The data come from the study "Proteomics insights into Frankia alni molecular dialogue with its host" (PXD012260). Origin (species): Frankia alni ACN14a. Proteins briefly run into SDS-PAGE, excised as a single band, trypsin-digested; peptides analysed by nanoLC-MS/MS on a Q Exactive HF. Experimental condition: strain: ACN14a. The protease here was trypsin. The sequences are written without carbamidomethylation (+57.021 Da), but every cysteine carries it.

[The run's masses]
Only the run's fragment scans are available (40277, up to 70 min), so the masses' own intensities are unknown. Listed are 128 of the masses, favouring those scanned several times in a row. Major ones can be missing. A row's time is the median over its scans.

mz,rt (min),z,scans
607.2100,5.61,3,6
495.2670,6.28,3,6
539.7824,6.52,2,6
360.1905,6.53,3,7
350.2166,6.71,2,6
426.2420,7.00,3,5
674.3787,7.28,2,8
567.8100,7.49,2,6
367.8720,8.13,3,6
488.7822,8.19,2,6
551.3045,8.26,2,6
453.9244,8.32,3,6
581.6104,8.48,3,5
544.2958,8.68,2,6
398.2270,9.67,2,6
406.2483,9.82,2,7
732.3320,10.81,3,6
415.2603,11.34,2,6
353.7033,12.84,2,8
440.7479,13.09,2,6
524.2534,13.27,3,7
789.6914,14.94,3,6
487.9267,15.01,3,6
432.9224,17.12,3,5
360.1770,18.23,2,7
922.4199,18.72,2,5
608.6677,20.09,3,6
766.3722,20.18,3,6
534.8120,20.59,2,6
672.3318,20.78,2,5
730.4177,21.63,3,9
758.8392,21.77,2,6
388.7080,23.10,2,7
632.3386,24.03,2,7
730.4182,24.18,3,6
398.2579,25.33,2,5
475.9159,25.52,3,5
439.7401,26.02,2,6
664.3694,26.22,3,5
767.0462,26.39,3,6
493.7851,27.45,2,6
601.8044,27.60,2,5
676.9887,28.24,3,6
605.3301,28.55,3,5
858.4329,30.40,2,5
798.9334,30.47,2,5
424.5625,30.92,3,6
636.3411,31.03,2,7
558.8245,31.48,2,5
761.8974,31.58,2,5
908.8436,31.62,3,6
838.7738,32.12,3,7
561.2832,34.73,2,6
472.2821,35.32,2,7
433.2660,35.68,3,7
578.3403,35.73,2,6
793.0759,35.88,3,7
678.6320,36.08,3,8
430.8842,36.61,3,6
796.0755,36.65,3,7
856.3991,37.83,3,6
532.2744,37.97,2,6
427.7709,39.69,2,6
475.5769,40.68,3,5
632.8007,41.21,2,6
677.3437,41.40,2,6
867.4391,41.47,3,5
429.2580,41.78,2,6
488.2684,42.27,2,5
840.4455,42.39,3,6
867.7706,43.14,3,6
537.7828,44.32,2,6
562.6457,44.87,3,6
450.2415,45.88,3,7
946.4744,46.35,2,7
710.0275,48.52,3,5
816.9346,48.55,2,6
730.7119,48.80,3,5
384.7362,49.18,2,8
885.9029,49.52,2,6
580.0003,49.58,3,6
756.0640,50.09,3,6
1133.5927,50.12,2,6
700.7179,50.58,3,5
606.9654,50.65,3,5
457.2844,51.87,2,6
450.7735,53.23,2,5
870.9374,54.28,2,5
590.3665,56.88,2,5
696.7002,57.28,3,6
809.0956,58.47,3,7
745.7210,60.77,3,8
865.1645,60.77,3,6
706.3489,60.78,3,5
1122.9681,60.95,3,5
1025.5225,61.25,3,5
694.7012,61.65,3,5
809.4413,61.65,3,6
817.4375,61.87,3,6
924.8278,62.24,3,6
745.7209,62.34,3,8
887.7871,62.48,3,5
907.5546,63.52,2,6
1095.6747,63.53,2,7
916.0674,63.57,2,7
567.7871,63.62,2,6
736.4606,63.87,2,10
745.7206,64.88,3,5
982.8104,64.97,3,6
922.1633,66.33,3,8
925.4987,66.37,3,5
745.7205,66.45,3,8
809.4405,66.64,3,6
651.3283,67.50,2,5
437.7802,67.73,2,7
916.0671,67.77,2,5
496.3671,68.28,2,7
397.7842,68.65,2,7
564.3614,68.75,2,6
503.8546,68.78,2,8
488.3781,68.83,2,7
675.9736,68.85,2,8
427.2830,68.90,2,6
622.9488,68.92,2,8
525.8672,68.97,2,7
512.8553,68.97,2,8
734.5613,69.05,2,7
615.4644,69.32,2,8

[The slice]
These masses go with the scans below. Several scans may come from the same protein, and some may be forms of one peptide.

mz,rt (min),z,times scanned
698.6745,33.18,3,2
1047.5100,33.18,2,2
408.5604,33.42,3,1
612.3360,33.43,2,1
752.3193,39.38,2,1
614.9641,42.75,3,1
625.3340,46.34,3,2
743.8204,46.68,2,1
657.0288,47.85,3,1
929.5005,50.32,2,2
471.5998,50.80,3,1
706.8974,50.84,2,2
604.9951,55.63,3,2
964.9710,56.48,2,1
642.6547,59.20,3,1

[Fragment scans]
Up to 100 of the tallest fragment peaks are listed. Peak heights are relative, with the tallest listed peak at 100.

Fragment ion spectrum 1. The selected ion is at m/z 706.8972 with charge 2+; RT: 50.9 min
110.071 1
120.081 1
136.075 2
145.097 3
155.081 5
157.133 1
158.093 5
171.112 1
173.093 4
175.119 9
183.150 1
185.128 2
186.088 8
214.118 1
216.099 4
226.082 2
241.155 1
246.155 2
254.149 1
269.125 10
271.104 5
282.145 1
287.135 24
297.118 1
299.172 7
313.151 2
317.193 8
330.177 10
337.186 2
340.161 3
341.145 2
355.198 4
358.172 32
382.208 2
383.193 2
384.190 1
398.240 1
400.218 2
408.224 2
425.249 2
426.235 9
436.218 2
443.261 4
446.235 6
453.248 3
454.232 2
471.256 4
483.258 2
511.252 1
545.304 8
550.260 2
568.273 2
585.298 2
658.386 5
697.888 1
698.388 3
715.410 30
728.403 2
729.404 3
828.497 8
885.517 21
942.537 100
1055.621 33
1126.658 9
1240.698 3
Interpretation: ATNALGGLGLVEAAR
Confidence in the match: 99%
Assignments:
y10+ 942.537
y11+ 1055.621
b4+ 358.172
y7+ 715.410
b3+ 287.135
y9+ 885.517
b3-H2O+ 269.125
a4+ 330.177
y1+ 175.119
y12+ 1126.658
y3+ 317.193
y8+ 828.497
y5+ 545.304
int NA 186.088
int NAL 299.172
y4+ 446.235
y1-NH3+ 158.093
y6+ 658.386
b2-H2O+ 155.081
b2+ 173.093
y9++ 443.261
b5+ 471.256
int TN 216.099
b4-H2O+ 340.161
y13+ 1240.698
b5-H2O+ 453.248
a2+ 145.097
b8+ 698.388
b5-NH3+ 454.232
int TNAL 400.218
b7-NH3+ 568.273
y2+ 246.155
int AL 185.128
b7+ 585.298
b4-NH3+ 341.145
int AL-CO 157.133
parent-H2O++ 697.888
b6-NH3+ 511.252
int LG 171.112

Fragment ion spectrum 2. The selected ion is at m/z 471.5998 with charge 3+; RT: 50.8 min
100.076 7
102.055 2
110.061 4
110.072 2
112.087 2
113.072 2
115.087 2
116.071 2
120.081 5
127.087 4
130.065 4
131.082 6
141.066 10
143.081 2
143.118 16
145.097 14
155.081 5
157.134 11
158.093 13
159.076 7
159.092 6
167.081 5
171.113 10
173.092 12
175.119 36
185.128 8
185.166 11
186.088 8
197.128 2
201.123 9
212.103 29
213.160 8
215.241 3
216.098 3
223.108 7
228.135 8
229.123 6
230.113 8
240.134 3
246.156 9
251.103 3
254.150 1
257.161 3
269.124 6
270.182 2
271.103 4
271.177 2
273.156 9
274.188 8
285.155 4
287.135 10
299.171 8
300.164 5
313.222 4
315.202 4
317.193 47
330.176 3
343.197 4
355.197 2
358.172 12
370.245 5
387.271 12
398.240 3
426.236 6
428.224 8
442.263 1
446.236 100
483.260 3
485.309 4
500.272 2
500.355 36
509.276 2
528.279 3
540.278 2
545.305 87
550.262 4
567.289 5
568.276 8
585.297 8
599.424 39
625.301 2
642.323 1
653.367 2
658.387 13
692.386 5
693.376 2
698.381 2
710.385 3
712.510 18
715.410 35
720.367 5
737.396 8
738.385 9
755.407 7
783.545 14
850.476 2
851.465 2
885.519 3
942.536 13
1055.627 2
Same neutral mass as scan 1, in a different charge state and at about the same time. Recurring here: scan 1's y3+, y4+, y5+, y6+, y7+, y9+, y10+ and y11+.
Interpretation: ATNALGGLGLVEAAR
Confidence in the match: 99%
Assignments:
y4+ 446.236
y5+ 545.305
y3+ 317.193
y1+ 175.119
y7+ 715.410
int LG-CO 143.118
a2+ 145.097
y10+ 942.536
y1-NH3+ 158.093
y6+ 658.387
b4+ 358.172
b2+ 173.092
int AL-CO 157.134
int LV-CO 185.166
int LG 171.113
b3+ 287.135
y2+ 246.156
y5++ 273.156
b9-NH3+ 738.385
b7+ 585.297
int NA 186.088
b7-NH3+ 568.276
int AL 185.128
int LV 213.160
b9-H2O+ 737.396
y4-H2O+ 428.224
int LGG 228.135
int NAL 299.171
b9+ 755.407
b3-H2O+ 269.124
y3-NH3+ 300.164
b7-H2O+ 567.289
b2-H2O+ 155.081
int GGLG 285.155
a4+ 330.176
y9+ 885.519
int TN 216.098
b6+ 528.279
b10-H2O+ 850.476
b8+ 698.381
b10-NH3+ 851.465
imm R-NH3 112.087
int AA 143.081
y11+ 1055.627
imm E 102.055
int GLV 270.182
int AA-CO 115.087

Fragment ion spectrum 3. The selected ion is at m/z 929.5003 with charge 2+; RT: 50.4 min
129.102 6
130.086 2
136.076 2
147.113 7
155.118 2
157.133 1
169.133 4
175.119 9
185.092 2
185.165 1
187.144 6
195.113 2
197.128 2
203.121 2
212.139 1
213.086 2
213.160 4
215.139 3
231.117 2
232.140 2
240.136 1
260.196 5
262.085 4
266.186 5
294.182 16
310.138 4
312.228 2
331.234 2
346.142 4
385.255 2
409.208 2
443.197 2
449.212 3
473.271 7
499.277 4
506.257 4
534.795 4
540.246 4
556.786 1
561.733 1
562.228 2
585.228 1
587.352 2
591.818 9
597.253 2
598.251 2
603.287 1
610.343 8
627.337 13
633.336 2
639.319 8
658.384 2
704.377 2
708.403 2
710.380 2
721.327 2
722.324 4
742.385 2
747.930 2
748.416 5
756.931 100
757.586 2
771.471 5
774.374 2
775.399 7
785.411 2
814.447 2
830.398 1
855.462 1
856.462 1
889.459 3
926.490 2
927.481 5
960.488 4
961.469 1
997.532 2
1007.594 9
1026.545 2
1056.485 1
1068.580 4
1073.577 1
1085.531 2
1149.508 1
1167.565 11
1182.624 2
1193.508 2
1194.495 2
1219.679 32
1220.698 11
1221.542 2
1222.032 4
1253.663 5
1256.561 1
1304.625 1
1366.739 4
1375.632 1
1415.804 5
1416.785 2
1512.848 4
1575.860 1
Interpretation: VMDPPVPDHVLAAANALK
Confidence in the match: 99%
Assignments:
y15++ 756.931
y12+ 1219.679
int PPV 294.182
y10+ 1007.594
y12++ 610.343
b6+ 639.319
y1+ 147.113
y1-H2O+ 129.102
y2+ 260.196
y14+ 1415.804
y8+ 771.471
y15-NH3++ 748.416
int PPVPD 506.257
int PV-CO 169.133
int DPP 310.138
b3+ 346.142
int VL 213.160
b5+ 540.246
y15+ 1512.848
int VPDH 449.212
int DPPV 409.208
int PV 197.128
y7+ 658.384
b4+ 443.197
y6+ 587.352
y1-NH3+ 130.086
a2+ 203.121
y14++ 708.403
int PP 195.113
y15-H2O++ 747.930
int PDHVLA 633.336
y3+ 331.234
int DP-CO 185.092
b2+ 231.117
y16++ 814.447
int DP 213.086
int VL-CO 185.165

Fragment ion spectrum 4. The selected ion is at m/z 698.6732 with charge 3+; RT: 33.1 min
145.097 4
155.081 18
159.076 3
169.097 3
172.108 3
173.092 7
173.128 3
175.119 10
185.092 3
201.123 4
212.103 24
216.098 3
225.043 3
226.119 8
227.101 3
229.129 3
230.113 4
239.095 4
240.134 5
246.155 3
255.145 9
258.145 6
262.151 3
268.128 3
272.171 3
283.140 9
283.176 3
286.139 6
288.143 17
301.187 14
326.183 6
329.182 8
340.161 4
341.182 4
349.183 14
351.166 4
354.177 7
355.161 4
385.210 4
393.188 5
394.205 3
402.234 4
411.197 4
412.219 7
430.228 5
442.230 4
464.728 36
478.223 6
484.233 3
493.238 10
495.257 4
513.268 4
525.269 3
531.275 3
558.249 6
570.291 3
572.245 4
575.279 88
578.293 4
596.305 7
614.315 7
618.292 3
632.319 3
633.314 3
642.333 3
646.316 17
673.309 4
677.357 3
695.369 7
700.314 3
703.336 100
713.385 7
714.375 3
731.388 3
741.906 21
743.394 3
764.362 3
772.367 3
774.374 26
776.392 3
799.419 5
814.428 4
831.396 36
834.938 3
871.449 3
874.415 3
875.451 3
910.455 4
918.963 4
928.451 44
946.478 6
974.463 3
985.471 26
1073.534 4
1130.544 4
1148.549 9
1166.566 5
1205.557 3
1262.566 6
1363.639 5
Interpretation: ATGVTTTVTGGYGPGAGAPESSR
Confidence in the match: 99%
Assignments:
y7+ 703.336
y5+ 575.279
y10+ 928.451
y10++ 464.728
y9+ 831.396
y8+ 774.374
y11+ 985.471
b3-H2O+ 212.103
b2-H2O+ 155.081
y6+ 646.316
y5++ 288.143
a4+ 301.187
y3+ 349.183
y1+ 175.119
y11++ 493.238
int GPGA 283.140
int PGA 226.119
b4+ 329.182
b2+ 173.092
b8-H2O+ 713.385
int PGAGA 354.177
b7-H2O+ 614.315
b5-H2O+ 412.219
y5-NH3+ 558.249
y4+ 478.223
y14+ 1262.566
int TGV 258.145
b11+ 946.478
b13+ 1166.566
y15+ 1363.639
b5+ 430.228
int TGV-H2O 240.134
b3+ 230.113
a2+ 145.097
y15-H2O++ 673.309
int GAPE 355.161
b6-H2O+ 513.268
int VT 201.123
b9-H2O+ 814.428
a5+ 402.234
int TGG 216.098
y2+ 262.151
b7+ 632.319
y13+ 1205.557
b8+ 731.388
y19-H2O++ 874.415
b6+ 531.275
int AP 169.097
y11-H2O++ 484.233
int TG 159.076
b10-H2O+ 871.449
int VT-CO 173.128
int PE 227.101

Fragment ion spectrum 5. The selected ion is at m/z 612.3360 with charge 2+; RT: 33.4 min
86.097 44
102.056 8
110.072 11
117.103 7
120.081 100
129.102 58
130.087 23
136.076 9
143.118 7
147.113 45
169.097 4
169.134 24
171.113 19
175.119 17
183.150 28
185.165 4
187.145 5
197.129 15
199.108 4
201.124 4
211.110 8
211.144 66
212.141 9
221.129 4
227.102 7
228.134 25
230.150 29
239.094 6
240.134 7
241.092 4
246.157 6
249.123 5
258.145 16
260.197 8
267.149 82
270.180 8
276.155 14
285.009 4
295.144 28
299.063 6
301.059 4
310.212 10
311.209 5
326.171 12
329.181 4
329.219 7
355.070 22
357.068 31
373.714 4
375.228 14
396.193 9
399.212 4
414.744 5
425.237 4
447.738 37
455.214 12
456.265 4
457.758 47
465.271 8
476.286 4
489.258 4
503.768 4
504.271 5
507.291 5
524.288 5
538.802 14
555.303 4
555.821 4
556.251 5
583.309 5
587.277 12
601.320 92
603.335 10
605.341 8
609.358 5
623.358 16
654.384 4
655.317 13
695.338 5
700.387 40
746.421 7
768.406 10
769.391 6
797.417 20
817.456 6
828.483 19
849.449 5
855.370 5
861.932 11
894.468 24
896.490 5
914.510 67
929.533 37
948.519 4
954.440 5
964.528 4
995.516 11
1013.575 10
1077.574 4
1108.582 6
Interpretation: FFTKVPEVEK
Confidence in the match: 99%
Assignments:
imm F 120.081
y5+ 601.320
a2+ 267.149
y1-H2O+ 129.102
y1+ 147.113
y6+ 700.387
y8+ 929.533
b2+ 295.144
y1-NH3+ 130.087
y7+ 828.483
b5+ 623.358
y2-H2O+ 258.145
y3+ 375.228
y2+ 276.155
y9++ 538.802
int PEVE 455.214
int VPE 326.171
parent-H2O++ 603.335
b3+ 396.193
y8++ 465.271
imm E 102.056
b5-H2O+ 605.341
int TKV 329.219
y7++ 414.744
y5-H2O+ 583.309
b7+ 849.449
y4+ 504.271
b4+ 524.288
int TKV-H2O 311.209
b8+ 948.519
y8-H2O++ 456.265
int FTKV 476.286
b9+ 1077.574
b7++ 425.237
Probable second peptide in the scan: LPVPAHSYVLK, charge 2, m/z 612.36; its peaks: b2+ 211.144, y2+ 260.197, b3+ 310.212, y5+ 609.358, y6+ 746.421, y7+ 817.456, y8+ 914.510, b9+ 964.528, y9+ 1013.575

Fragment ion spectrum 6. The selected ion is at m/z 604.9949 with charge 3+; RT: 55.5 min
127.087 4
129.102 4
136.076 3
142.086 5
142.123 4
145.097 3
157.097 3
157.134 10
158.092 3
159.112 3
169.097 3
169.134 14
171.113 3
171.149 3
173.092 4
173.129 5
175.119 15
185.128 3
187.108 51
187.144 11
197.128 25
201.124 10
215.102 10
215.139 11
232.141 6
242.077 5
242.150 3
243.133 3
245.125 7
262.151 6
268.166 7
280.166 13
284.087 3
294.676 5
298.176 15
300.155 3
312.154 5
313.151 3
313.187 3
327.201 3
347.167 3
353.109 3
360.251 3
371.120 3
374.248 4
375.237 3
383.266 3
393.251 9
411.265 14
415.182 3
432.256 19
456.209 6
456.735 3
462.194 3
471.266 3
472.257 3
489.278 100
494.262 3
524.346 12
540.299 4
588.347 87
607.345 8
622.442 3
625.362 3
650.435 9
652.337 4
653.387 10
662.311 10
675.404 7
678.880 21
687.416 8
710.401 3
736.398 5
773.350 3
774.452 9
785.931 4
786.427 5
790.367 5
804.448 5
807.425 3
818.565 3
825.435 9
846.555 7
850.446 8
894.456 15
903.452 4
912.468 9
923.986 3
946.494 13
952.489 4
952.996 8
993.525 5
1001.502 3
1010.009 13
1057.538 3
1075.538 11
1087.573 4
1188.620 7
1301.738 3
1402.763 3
Interpretation: DVPVTIIEGDSVVGGISR
Confidence in the match: 99%
Assignments:
y5+ 489.278
y6+ 588.347
a2+ 187.108
int VP 197.128
y4+ 432.256
int PVT 298.176
y1+ 175.119
int VP-CO 169.134
int PVT-H2O 280.166
y10+ 946.494
int PVTII 524.346
int TI-CO 187.144
int TI 215.139
y11+ 1075.538
int PVTIIE 653.387
int VT 201.124
b2+ 215.102
y8+ 774.452
b6-H2O+ 607.345
y7+ 687.416
y2-NH3+ 245.125
y12+ 1188.620
y2+ 262.151
b3+ 312.154
y6++ 294.676
int VT-CO 173.129
int VG-CO 129.102
int IE 243.133
int IEG 300.155
y1-NH3+ 158.092
b6+ 625.362
y14+ 1402.763
int VGGI 327.201
int VG 157.097
y5-NH3+ 472.257
b5-H2O+ 494.262
y11-H2O+ 1057.538
int VVGG 313.187
y3+ 375.237
y5-H2O+ 471.266
int GI 171.113
int IEGD 415.182

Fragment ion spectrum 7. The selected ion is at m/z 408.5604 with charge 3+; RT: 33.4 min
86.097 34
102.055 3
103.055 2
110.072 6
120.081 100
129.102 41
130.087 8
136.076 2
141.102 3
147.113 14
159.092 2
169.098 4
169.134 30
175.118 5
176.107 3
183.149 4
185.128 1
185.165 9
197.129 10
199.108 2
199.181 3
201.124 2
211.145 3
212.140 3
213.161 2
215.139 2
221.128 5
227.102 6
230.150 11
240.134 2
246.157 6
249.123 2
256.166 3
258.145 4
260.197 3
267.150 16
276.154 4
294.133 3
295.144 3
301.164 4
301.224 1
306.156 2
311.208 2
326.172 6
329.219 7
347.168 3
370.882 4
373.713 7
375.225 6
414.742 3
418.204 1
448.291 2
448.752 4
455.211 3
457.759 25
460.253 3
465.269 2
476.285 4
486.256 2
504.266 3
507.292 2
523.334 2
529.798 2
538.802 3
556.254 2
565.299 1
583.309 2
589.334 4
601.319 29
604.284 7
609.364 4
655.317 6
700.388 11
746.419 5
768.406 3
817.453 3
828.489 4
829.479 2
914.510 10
The same neutral mass as scan 5, at another charge and at about the same time. Shared peaks include that scan's y3+, y4+, y5+, y6+, y7+, y7++, y8++ and y9++.
Interpretation: FFTKVPEVEK
Confidence in the match: 99%
Assignments:
imm F 120.081
y1-H2O+ 129.102
y5+ 601.319
a2+ 267.150
y1+ 147.113
y6+ 700.388
y1-NH3+ 130.087
int TKV 329.219
int VPE 326.172
y3+ 375.225
y2-H2O+ 258.145
y5++ 301.164
y7+ 828.489
y2+ 276.154
int FTKV 476.285
int PEVE 455.211
b2+ 295.144
y4+ 504.266
y9++ 538.802
y7++ 414.742
imm E 102.055
y8++ 465.269
y4-H2O+ 486.256
int TKV-H2O 311.208
y9-H2O++ 529.798
y5-H2O+ 583.309
Probable second peptide in the scan: LPVPAHSYVLK, charge 3, m/z 408.58; its peaks: b2+ 211.145, y2+ 260.197, y5+ 609.364, y6+ 746.419, y7+ 817.453, y8+ 914.510

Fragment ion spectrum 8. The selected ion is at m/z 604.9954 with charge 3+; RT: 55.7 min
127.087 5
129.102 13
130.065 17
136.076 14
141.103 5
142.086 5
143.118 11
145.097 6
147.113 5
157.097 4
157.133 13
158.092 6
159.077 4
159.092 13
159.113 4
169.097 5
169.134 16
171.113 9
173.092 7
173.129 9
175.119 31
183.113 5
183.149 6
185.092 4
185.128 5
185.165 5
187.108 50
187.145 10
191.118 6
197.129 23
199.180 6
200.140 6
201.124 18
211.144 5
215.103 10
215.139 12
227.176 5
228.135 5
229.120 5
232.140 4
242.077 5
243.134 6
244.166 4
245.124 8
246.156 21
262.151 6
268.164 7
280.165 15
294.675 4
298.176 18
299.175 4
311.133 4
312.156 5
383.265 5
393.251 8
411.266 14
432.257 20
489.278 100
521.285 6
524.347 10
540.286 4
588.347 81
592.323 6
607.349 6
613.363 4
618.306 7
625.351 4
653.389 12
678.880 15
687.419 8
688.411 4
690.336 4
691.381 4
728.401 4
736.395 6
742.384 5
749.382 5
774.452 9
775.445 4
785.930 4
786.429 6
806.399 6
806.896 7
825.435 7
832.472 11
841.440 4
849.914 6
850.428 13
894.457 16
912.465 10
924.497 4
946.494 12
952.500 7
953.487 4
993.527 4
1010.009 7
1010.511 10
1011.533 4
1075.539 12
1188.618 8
Same precursor as scan 6 and at about the same time. Recurring here: that scan's y5+, y6+, y6++, y7+, y8+, y10+, y11+ and y12+.
Interpretation: DVPVTIIEGDSVVGGISR
Confidence in the match: 99%
Assignments:
y5+ 489.278
y6+ 588.347
a2+ 187.108
y1+ 175.119
y4+ 432.257
int PVT 298.176
int PVT-H2O 280.165
y10+ 946.494
y11+ 1075.539
int PVTIIE 653.389
int PVTII 524.347
b2+ 215.103
y8+ 774.452
y2-NH3+ 245.124
y7+ 687.419
y12+ 1188.618
b6-H2O+ 607.349
y1-NH3+ 158.092
y2+ 262.151
b3+ 312.156
int GGI 228.135
b6+ 625.351
y6++ 294.675
b9+ 924.497

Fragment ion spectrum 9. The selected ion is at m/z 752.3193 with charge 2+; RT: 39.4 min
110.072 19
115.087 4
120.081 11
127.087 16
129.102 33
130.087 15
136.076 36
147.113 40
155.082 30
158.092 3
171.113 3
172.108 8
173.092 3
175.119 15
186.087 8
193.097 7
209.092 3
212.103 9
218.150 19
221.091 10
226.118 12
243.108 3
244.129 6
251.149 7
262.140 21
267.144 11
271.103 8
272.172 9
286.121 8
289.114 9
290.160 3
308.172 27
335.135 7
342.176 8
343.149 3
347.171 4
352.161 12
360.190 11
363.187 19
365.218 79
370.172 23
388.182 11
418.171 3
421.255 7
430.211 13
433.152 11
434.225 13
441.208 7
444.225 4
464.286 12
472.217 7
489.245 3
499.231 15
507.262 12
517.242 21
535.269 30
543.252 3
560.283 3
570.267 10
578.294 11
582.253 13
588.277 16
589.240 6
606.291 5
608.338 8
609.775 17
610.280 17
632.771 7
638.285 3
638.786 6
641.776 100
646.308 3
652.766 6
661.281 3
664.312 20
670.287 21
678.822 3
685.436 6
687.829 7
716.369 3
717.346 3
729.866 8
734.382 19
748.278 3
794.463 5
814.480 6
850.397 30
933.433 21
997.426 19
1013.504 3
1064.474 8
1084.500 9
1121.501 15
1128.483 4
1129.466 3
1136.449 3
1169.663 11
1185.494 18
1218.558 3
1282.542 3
Interpretation: YGPGMM[Oxidation]WETATDK at M+1
Confidence in the match: 98%
Assignments:
y11++ 641.776
y1+ 147.113
imm Y 136.076
y1-H2O+ 129.102
y5+ 535.269
y7+ 850.397
y12++ 670.287
y2+ 262.140
y8-CH4SO+ 933.433
y6+ 664.312
y8+ 997.426
y3+ 363.187
y10+ 1185.494
y11-CH4SO++ 13C 610.280
y11-CH4SO++ 609.775
y1-NH3+ 130.087
y4+ 434.225
b2+ 221.091
int GPG 212.103
y9-CH4SO+ 1064.474
int PGM 286.121
a2+ 193.097
y11-H2O++ 632.771
y12-CH4SO++ 13C 638.786
b6-CH4SO+ 589.240
y2-H2O+ 244.129
y9+ 1128.483
y6-H2O+ 646.308
y11+ 1282.542
int PGMM[Oxidation]WE 748.278
y12-CH4SO++ 638.285
y12-H2O++ 661.281

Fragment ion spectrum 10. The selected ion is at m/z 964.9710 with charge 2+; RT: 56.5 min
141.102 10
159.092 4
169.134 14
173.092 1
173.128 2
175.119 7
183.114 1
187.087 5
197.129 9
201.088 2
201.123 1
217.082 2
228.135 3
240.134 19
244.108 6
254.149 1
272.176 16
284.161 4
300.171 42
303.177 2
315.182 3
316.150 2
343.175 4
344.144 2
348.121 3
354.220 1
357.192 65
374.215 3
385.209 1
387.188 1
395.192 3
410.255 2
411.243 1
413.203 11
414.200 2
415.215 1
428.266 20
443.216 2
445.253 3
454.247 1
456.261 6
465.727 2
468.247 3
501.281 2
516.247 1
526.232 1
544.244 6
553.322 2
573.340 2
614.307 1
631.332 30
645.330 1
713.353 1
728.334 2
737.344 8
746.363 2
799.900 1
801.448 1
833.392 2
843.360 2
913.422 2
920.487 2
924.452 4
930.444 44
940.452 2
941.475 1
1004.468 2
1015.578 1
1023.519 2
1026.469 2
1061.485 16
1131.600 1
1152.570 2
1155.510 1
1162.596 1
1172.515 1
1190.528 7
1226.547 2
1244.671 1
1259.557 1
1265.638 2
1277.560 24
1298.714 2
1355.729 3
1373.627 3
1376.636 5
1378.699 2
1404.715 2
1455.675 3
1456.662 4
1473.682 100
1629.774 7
Interpretation: LWGVPVSEMPSDWAAQR
Confidence in the match: 99%
Assignments:
y13+ 1473.682
b3+ 357.192
y8+ 930.444
b2+ 300.171
y5+ 631.332
y11+ 1277.560
a4+ 428.266
a2+ 272.176
y9+ 1061.485
int VP-CO 169.134
int PVSE 413.203
int VP 197.129
y13++ 737.344
y10+ 1190.528
y15+ 1629.774
y1+ 175.119
b4+ 456.261
int PVSEM 544.244
int WG 244.108
y12+ 1376.636
int WGV 343.175
int PVS 284.161
y13-NH3+ 1456.662
imm W 159.092
y4+ 445.253
y3+ 374.215
int SEM 348.121
y13-H2O+ 1455.675
y7+ 833.392
int VSE 316.150
y8-NH3+ 913.422
y2+ 303.177
y8++ 465.727
int SE 217.082
y6+ 746.363
y5-NH3+ 614.307
int GVP 254.149
y10-H2O+ 1172.515
y11-H2O+ 1259.557
Probable second peptide in the scan: IDDVIFAESMYGGGDLAR, charge 2, m/z 964.96; its peaks: b3+ 344.144, b4+ 443.216, y7+ 645.330, y10+ 1026.469, y11+ 1155.510, y12+ 1226.547, y13+ 1373.627

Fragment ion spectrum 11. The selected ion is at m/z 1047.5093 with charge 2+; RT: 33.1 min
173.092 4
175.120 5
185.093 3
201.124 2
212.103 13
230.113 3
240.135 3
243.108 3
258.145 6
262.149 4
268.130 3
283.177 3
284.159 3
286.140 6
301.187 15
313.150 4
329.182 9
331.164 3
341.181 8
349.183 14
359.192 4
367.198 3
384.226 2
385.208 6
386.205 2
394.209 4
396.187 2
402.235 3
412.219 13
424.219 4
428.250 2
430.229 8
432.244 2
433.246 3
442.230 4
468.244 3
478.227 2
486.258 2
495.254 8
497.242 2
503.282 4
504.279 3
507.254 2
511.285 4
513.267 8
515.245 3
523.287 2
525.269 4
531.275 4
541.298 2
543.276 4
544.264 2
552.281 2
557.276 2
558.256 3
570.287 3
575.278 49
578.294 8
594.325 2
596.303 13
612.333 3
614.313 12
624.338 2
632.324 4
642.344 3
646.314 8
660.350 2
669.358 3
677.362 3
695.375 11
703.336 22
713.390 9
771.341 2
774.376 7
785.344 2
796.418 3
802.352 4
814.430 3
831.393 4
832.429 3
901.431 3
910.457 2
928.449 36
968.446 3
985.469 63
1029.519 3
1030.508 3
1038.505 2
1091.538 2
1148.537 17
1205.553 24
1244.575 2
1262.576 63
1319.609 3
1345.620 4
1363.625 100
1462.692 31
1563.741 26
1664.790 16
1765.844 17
The same neutral mass as scan 4, at another charge and at about the same time. Shared peaks include that scan's y7+, y8+, y9+, y10+, y11+, y13+, y14+ and y15+.
Interpretation: ATGVTTTVTGGYGPGAGAPESSR
Confidence in the match: 99%
Assignments:
y15+ 1363.625
y11+ 985.469
y14+ 1262.576
y5+ 575.278
y10+ 928.449
y16+ 1462.692
y17+ 1563.741
y13+ 1205.553
y7+ 703.336
y12+ 1148.537
y19+ 1765.844
y18+ 1664.790
a4+ 301.187
y3+ 349.183
b5-H2O+ 412.219
b3-H2O+ 212.103
b7-H2O+ 614.313
b4+ 329.182
b6-H2O+ 513.267
b5+ 430.229
y6+ 646.314
y8+ 774.376
int TGV 258.145
y1+ 175.120
b2+ 173.092
y2+ 262.149
a6+ 503.282
y9+ 831.393
b6+ 531.275
y15-H2O+ 1345.620
b7+ 632.324
int TGVT 359.192
b3+ 230.113
int TGV-H2O 240.135
b9-H2O+ 814.430
a5+ 402.235
y5-NH3+ 558.256
y11-NH3+ 968.446
int VT 201.124
y14-H2O+ 1244.575
parent-H2O++ 1038.505
y4+ 478.227
b12-H2O+ 1091.538

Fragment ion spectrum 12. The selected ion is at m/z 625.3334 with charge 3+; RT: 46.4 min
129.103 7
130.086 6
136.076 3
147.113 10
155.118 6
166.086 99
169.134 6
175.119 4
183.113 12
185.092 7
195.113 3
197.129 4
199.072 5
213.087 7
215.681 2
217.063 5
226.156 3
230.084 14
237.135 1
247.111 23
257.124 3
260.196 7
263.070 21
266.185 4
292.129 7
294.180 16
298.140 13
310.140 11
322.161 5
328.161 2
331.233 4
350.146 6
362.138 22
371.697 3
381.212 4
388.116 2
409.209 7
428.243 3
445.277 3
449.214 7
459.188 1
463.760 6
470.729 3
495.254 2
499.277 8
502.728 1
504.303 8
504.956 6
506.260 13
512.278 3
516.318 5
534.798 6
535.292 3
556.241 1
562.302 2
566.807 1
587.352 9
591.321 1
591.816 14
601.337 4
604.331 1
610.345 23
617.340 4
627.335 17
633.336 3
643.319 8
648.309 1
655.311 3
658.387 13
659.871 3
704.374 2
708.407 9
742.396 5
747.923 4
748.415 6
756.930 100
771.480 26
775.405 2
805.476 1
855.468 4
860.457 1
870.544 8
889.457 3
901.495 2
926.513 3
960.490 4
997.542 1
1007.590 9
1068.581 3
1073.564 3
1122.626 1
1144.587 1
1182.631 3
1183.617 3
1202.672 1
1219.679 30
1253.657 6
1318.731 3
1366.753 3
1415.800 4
Relative to scan 3, this peptide measures about 15.99 Da heavier. The peaks in common include scan 3's y7+, y8+, y10+, y12+, y12++, y14+, y14++ and y15++. Moved by the same mass: scan 3's b2+ to 247.111, b3+ to 362.138, b4+ to 459.188, b5+ to 556.241, b6+ to 655.311.
Interpretation: VM[Oxidation]DPPVPDHVLAAANALK
Confidence in the match: 99%
Assignments:
y15++ 756.930
y12+ 1219.679
y8+ 771.480
y12++ 610.345
b2+ 247.111
b3+ 362.138
int M[Oxidation]D 263.070
y6++ 294.180
y7+ 658.387
int PPVPD 506.260
b3-CH4SO+ 298.140
b2-CH4SO+ 183.113
int DPP 310.140
y1+ 147.113
y6+ 587.352
y10+ 1007.590
y14++ 708.407
y9+ 870.544
int PPVPDH 643.319
y10++ 504.303
int DPPV 409.209
int DP-CO 185.092
int DP 213.087
y2+ 260.196
int VPDH 449.214
y1-H2O+ 129.103
y15+++ 504.956
y15-NH3++ 748.415
int PV-CO 169.134
int PDH 350.146
y1-NH3+ 130.086
y5+ 516.318
y15-H2O++ 747.923
y3+ 331.233
y12-H2O++ 601.337
int PV 197.129
y14+ 1415.800
y4+ 445.277
b6+ 655.311
int AAN 257.124
y13+ 1318.731
y13++ 659.871
int PDHVLA 633.336
int PP 195.113
int PDHVL 562.302
int AAAN 328.161
y11+ 1122.626
b9++ 502.728
b5+ 556.241
b4+ 459.188
int HV 237.135

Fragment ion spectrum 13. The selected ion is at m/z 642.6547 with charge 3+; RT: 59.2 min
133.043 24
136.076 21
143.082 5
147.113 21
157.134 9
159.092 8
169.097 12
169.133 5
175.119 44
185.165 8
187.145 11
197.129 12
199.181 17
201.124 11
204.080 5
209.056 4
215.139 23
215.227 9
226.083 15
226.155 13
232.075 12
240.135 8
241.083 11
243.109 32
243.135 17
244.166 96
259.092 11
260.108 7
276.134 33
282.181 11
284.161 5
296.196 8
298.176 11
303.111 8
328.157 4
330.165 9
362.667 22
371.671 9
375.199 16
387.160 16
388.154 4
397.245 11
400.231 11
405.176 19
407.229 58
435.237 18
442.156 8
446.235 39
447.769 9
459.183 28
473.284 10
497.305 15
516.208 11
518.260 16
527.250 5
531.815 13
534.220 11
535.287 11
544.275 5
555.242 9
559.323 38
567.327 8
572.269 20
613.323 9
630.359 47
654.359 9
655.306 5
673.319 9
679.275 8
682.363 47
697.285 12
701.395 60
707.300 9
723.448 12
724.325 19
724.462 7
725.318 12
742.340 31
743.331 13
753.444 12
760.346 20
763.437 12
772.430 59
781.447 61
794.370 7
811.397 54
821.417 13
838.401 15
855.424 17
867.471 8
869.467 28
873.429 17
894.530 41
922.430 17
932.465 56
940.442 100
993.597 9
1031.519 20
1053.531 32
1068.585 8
Interpretation: NQTDITSLIEEFQYPK
Confidence in the match: 99%
Assignments:
y7+ 940.442
y2+ 244.166
y3+ 407.229
y6+ 811.397
y5+ 682.363
b2+ 243.109
y8+ 1053.531
b7-H2O+ 742.340
b4+ 459.183
imm Y 136.076
y1+ 147.113
b7+ 760.346
b5+ 572.269
int EFQ 405.176
b8+ 873.429
y7-H2O+ 922.430
b8-H2O+ 855.424
y4-NH3+ 518.260
b2-NH3+ 226.083
y2-H2O+ 226.155
int EEFQ 534.220
y4+ 535.287
int TDI 330.165
b6+ 673.319
b5-NH3+ 555.242
b4-NH3+ 442.156
y6-NH3+ 794.370
a5+ 544.275
b6-H2O+ 655.306
Probable second peptide in the scan: TPVVLDGVIVCAAALAAER, charge 3, m/z 642.36; its peaks: y1+ 175.119, b3+ 298.176, y3+ 375.199, b4+ 397.245, y4+ 446.235, y5+ 559.323, y6+ 630.359, y7+ 701.395, y8+ 772.430, b8+ 781.447, b9+ 894.530, y9+ 932.465, b10+ 993.597

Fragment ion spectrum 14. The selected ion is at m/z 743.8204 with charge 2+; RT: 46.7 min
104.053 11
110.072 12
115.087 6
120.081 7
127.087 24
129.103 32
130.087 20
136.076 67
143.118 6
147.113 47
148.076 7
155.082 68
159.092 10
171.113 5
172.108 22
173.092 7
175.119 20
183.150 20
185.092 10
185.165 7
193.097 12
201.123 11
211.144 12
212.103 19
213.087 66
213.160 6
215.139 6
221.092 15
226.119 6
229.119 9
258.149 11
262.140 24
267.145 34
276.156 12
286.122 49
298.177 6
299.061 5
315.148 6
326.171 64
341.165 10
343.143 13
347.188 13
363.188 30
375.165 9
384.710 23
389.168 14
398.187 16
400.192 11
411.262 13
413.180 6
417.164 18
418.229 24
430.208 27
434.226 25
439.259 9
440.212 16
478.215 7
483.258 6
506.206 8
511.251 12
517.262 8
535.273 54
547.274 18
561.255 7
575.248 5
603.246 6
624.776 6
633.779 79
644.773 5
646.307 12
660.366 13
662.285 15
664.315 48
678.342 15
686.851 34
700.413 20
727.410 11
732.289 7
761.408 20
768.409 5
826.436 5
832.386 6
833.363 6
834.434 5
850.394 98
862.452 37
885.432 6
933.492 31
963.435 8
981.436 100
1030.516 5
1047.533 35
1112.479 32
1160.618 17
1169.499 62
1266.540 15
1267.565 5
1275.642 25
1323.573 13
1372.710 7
Interpretation: YGPGMMWETATDK
Confidence in the match: 99%
Assignments:
y8+ 981.436
y7+ 850.394
y11++ 633.779
int GP 155.082
imm Y 136.076
y10+ 1169.499
y5+ 535.273
int PGM 286.122
y6+ 664.315
y1+ 147.113
y1-H2O+ 129.103
y9+ 1112.479
y3+ 363.188
y4+ 434.226
y2+ 262.140
int GP-CO 127.087
y1-NH3+ 130.087
int GPG 212.103
int PGMM 417.164
b2+ 221.092
y11+ 1266.540
y12++ 662.285
int TATD 389.168
int GPGM 343.143
y12+ 1323.573
y6-H2O+ 646.307
a2+ 193.097
imm M 104.053
imm W 159.092
b4+ 375.165
y5-H2O+ 517.262
b5+ 506.206
a5+ 478.215
int TA 173.092
int PGMMWE 732.289
y7-H2O+ 832.386
y7-NH3+ 833.363
int PGMMW 603.246
y11-H2O++ 624.776
Probable second peptide in the scan: LPDLNATTIEAAEK, charge 2, m/z 743.39; its peaks: b2+ 211.144, y2+ 276.156, b3+ 326.171, y4+ 418.229, b4+ 439.259, y5+ 547.274, y7+ 761.408, b8+ 826.436, y8+ 862.452, y9+ 933.492, y10+ 1047.533, y11+ 1160.618, y12+ 1275.642

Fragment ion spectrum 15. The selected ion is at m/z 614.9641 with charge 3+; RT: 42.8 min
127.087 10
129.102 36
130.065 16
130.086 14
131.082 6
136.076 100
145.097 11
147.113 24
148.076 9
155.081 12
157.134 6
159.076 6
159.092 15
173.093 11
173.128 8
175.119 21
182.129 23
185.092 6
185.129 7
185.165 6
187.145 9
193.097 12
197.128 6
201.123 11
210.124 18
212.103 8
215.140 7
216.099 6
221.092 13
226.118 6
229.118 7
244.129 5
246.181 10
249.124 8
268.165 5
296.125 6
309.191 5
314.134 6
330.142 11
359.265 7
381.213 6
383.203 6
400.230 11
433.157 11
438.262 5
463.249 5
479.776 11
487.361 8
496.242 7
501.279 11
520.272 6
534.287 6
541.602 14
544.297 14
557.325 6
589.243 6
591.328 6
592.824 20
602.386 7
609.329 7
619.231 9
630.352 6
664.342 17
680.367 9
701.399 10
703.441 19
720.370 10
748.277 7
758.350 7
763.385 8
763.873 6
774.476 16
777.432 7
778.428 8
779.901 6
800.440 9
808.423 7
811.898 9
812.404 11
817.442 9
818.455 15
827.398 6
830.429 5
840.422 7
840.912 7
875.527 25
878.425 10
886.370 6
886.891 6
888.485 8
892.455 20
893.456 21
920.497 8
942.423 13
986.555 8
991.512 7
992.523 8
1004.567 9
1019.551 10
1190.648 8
Relative to scan 14, this peptide measures about 356.24 Da heavier. Recurring here: that scan's b2+ and y1+. Shifted by that mass, divided by the ion's charge: that scan's y11++ to 811.898 (y14++ here), y12++ to 840.422 (y15++ here).
Interpretation: YGPGM[Oxidation]MWETATDKIVK
Confidence in the match: 50%
Other contenders: YGPGMM[Oxidation]WETATDKIVK, probability 45%
Assignments (top candidate):
imm Y 136.076
y1-H2O+ 129.102
y8+ 875.527
y1+ 147.113
y6+ 703.441
y7+ 774.476
imm W 159.092
y14+++ 541.602
y1-NH3+ 130.086
b2+ 221.092
a2+ 193.097
int PGM[Oxidation]M 433.157
y14++ 13C 812.404
y2+ 246.181
y14++ 811.898
y9+ 1004.567
y4+ 487.361
y10+ 1190.648
y13++ 763.385
y9-H2O+ 986.555
int GPG 212.103
y15++ 840.422
y5+ 602.386
int PGM[Oxidation]MWE 748.277
y3+ 359.265
b6-CH4SO+ 589.243
y14-CH4SO++ 779.901
y8++ 438.262

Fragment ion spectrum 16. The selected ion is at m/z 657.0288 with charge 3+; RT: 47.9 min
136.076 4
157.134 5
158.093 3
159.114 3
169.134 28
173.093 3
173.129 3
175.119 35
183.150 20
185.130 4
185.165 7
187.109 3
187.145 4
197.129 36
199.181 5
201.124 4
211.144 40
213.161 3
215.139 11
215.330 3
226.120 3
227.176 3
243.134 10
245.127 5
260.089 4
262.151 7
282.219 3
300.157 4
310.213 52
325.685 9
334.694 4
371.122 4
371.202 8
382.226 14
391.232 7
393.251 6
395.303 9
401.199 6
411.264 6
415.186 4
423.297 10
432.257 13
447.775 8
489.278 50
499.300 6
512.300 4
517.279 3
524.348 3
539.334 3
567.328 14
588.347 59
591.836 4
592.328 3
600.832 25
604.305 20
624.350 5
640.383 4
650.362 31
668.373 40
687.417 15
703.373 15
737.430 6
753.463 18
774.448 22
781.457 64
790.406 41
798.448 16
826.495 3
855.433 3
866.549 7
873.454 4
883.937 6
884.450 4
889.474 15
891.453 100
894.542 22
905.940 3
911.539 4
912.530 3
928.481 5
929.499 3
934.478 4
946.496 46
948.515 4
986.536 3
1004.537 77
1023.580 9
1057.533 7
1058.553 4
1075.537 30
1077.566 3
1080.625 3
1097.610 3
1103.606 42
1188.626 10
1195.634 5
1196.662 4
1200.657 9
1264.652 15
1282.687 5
Against scan 8, the neutral mass is about 156.10 Da heavier. The peaks in common include that scan's y4+, y5+, y6+, y7+, y8+, y10+, y11+ and y12+. Moved by the same mass: scan 8's b2+ to 371.202 (b3+ here), b6+ to 781.457 (b7+ here).
Interpretation: RDVPVTIIEGDSVVGGISR
Confidence in the match: 99%
Assignments:
b7+ 781.457
y6+ 588.347
y5+ 489.278
y10+ 946.496
b6+ 668.373
int VP 197.129
y1+ 175.119
b6-H2O+ 650.362
y11+ 1075.537
int VP-CO 169.134
y8+ 774.448
b8+ 894.542
a7+ 753.463
b12-H2O+ 1264.652
y9+ 889.474
y7+ 687.417
b5+ 567.328
b7-H2O++ 382.226
y4+ 432.257
int TI 215.139
int IE 243.134
y12+ 1188.626
b6-H2O++ 325.685
b9+ 1023.580
b3+ 371.202
b8++ 447.775
y2+ 262.151
b7++ 391.232
y11-H2O+ 1057.533
a8+ 866.549
int PVTI 411.264
y10-H2O+ 928.481
b11+ 1195.634
int II-CO 199.181
y2-NH3+ 245.127
b6++ 334.694
int IEG 300.157
a6+ 640.383
int TI-CO 187.145
b9++ 512.300
int VT 201.124
int GDS 260.089
int IEGD 415.186
y1-NH3+ 158.093
int II 227.176
int SV 187.109
a5+ 539.334
int VT-CO 173.129
b4-NH3++ 226.120
int SV-CO 159.114
int PVTII 524.348

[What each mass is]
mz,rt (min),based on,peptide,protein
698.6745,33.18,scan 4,ATGVTTTVTGGYGPGAGAPESSR,Adrenodoxin reductase (Q0RLW0)
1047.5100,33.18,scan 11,ATGVTTTVTGGYGPGAGAPESSR,Adrenodoxin reductase (Q0RLW0)
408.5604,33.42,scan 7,FFTKVPEVEK,Adrenodoxin reductase (Q0RLW0)
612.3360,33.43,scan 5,FFTKVPEVEK,Adrenodoxin reductase (Q0RLW0)
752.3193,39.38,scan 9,YGPGMM[Oxidation]WETATDK at M+1,Adrenodoxin reductase (Q0RLW0)
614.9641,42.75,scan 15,YGPGM[Oxidation]MWETATDKIVK (site uncertain),Adrenodoxin reductase (Q0RLW0)
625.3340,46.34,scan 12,VM[Oxidation]DPPVPDHVLAAANALK,Adrenodoxin reductase (Q0RLW0)
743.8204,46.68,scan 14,YGPGMMWETATDK,Adrenodoxin reductase (Q0RLW0)
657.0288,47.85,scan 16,RDVPVTIIEGDSVVGGISR,Adrenodoxin reductase (Q0RLW0)
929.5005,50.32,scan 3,VMDPPVPDHVLAAANALK,Adrenodoxin reductase (Q0RLW0)
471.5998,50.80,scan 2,ATNALGGLGLVEAAR,Adrenodoxin reductase (Q0RLW0)
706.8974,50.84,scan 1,ATNALGGLGLVEAAR,Adrenodoxin reductase (Q0RLW0)
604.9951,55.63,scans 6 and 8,DVPVTIIEGDSVVGGISR,Adrenodoxin reductase (Q0RLW0)
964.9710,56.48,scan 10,LWGVPVSEMPSDWAAQR,Adrenodoxin reductase (Q0RLW0)
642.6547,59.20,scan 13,NQTDITSLIEEFQYPK,Adrenodoxin reductase (Q0RLW0)

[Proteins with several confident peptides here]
- Scans 1, 2, 3, 4, 5, 6, 7, 8, 9, 10, 11, 12, 13, 14, 15 and 16: 10 peptides of Adrenodoxin reductase (FRAAL2849, Q0RLW0). These scans cover residues 26-44, 60-69, 102-116, 159-175, 194-225, 246-268 and 294-311 of its 496 residues.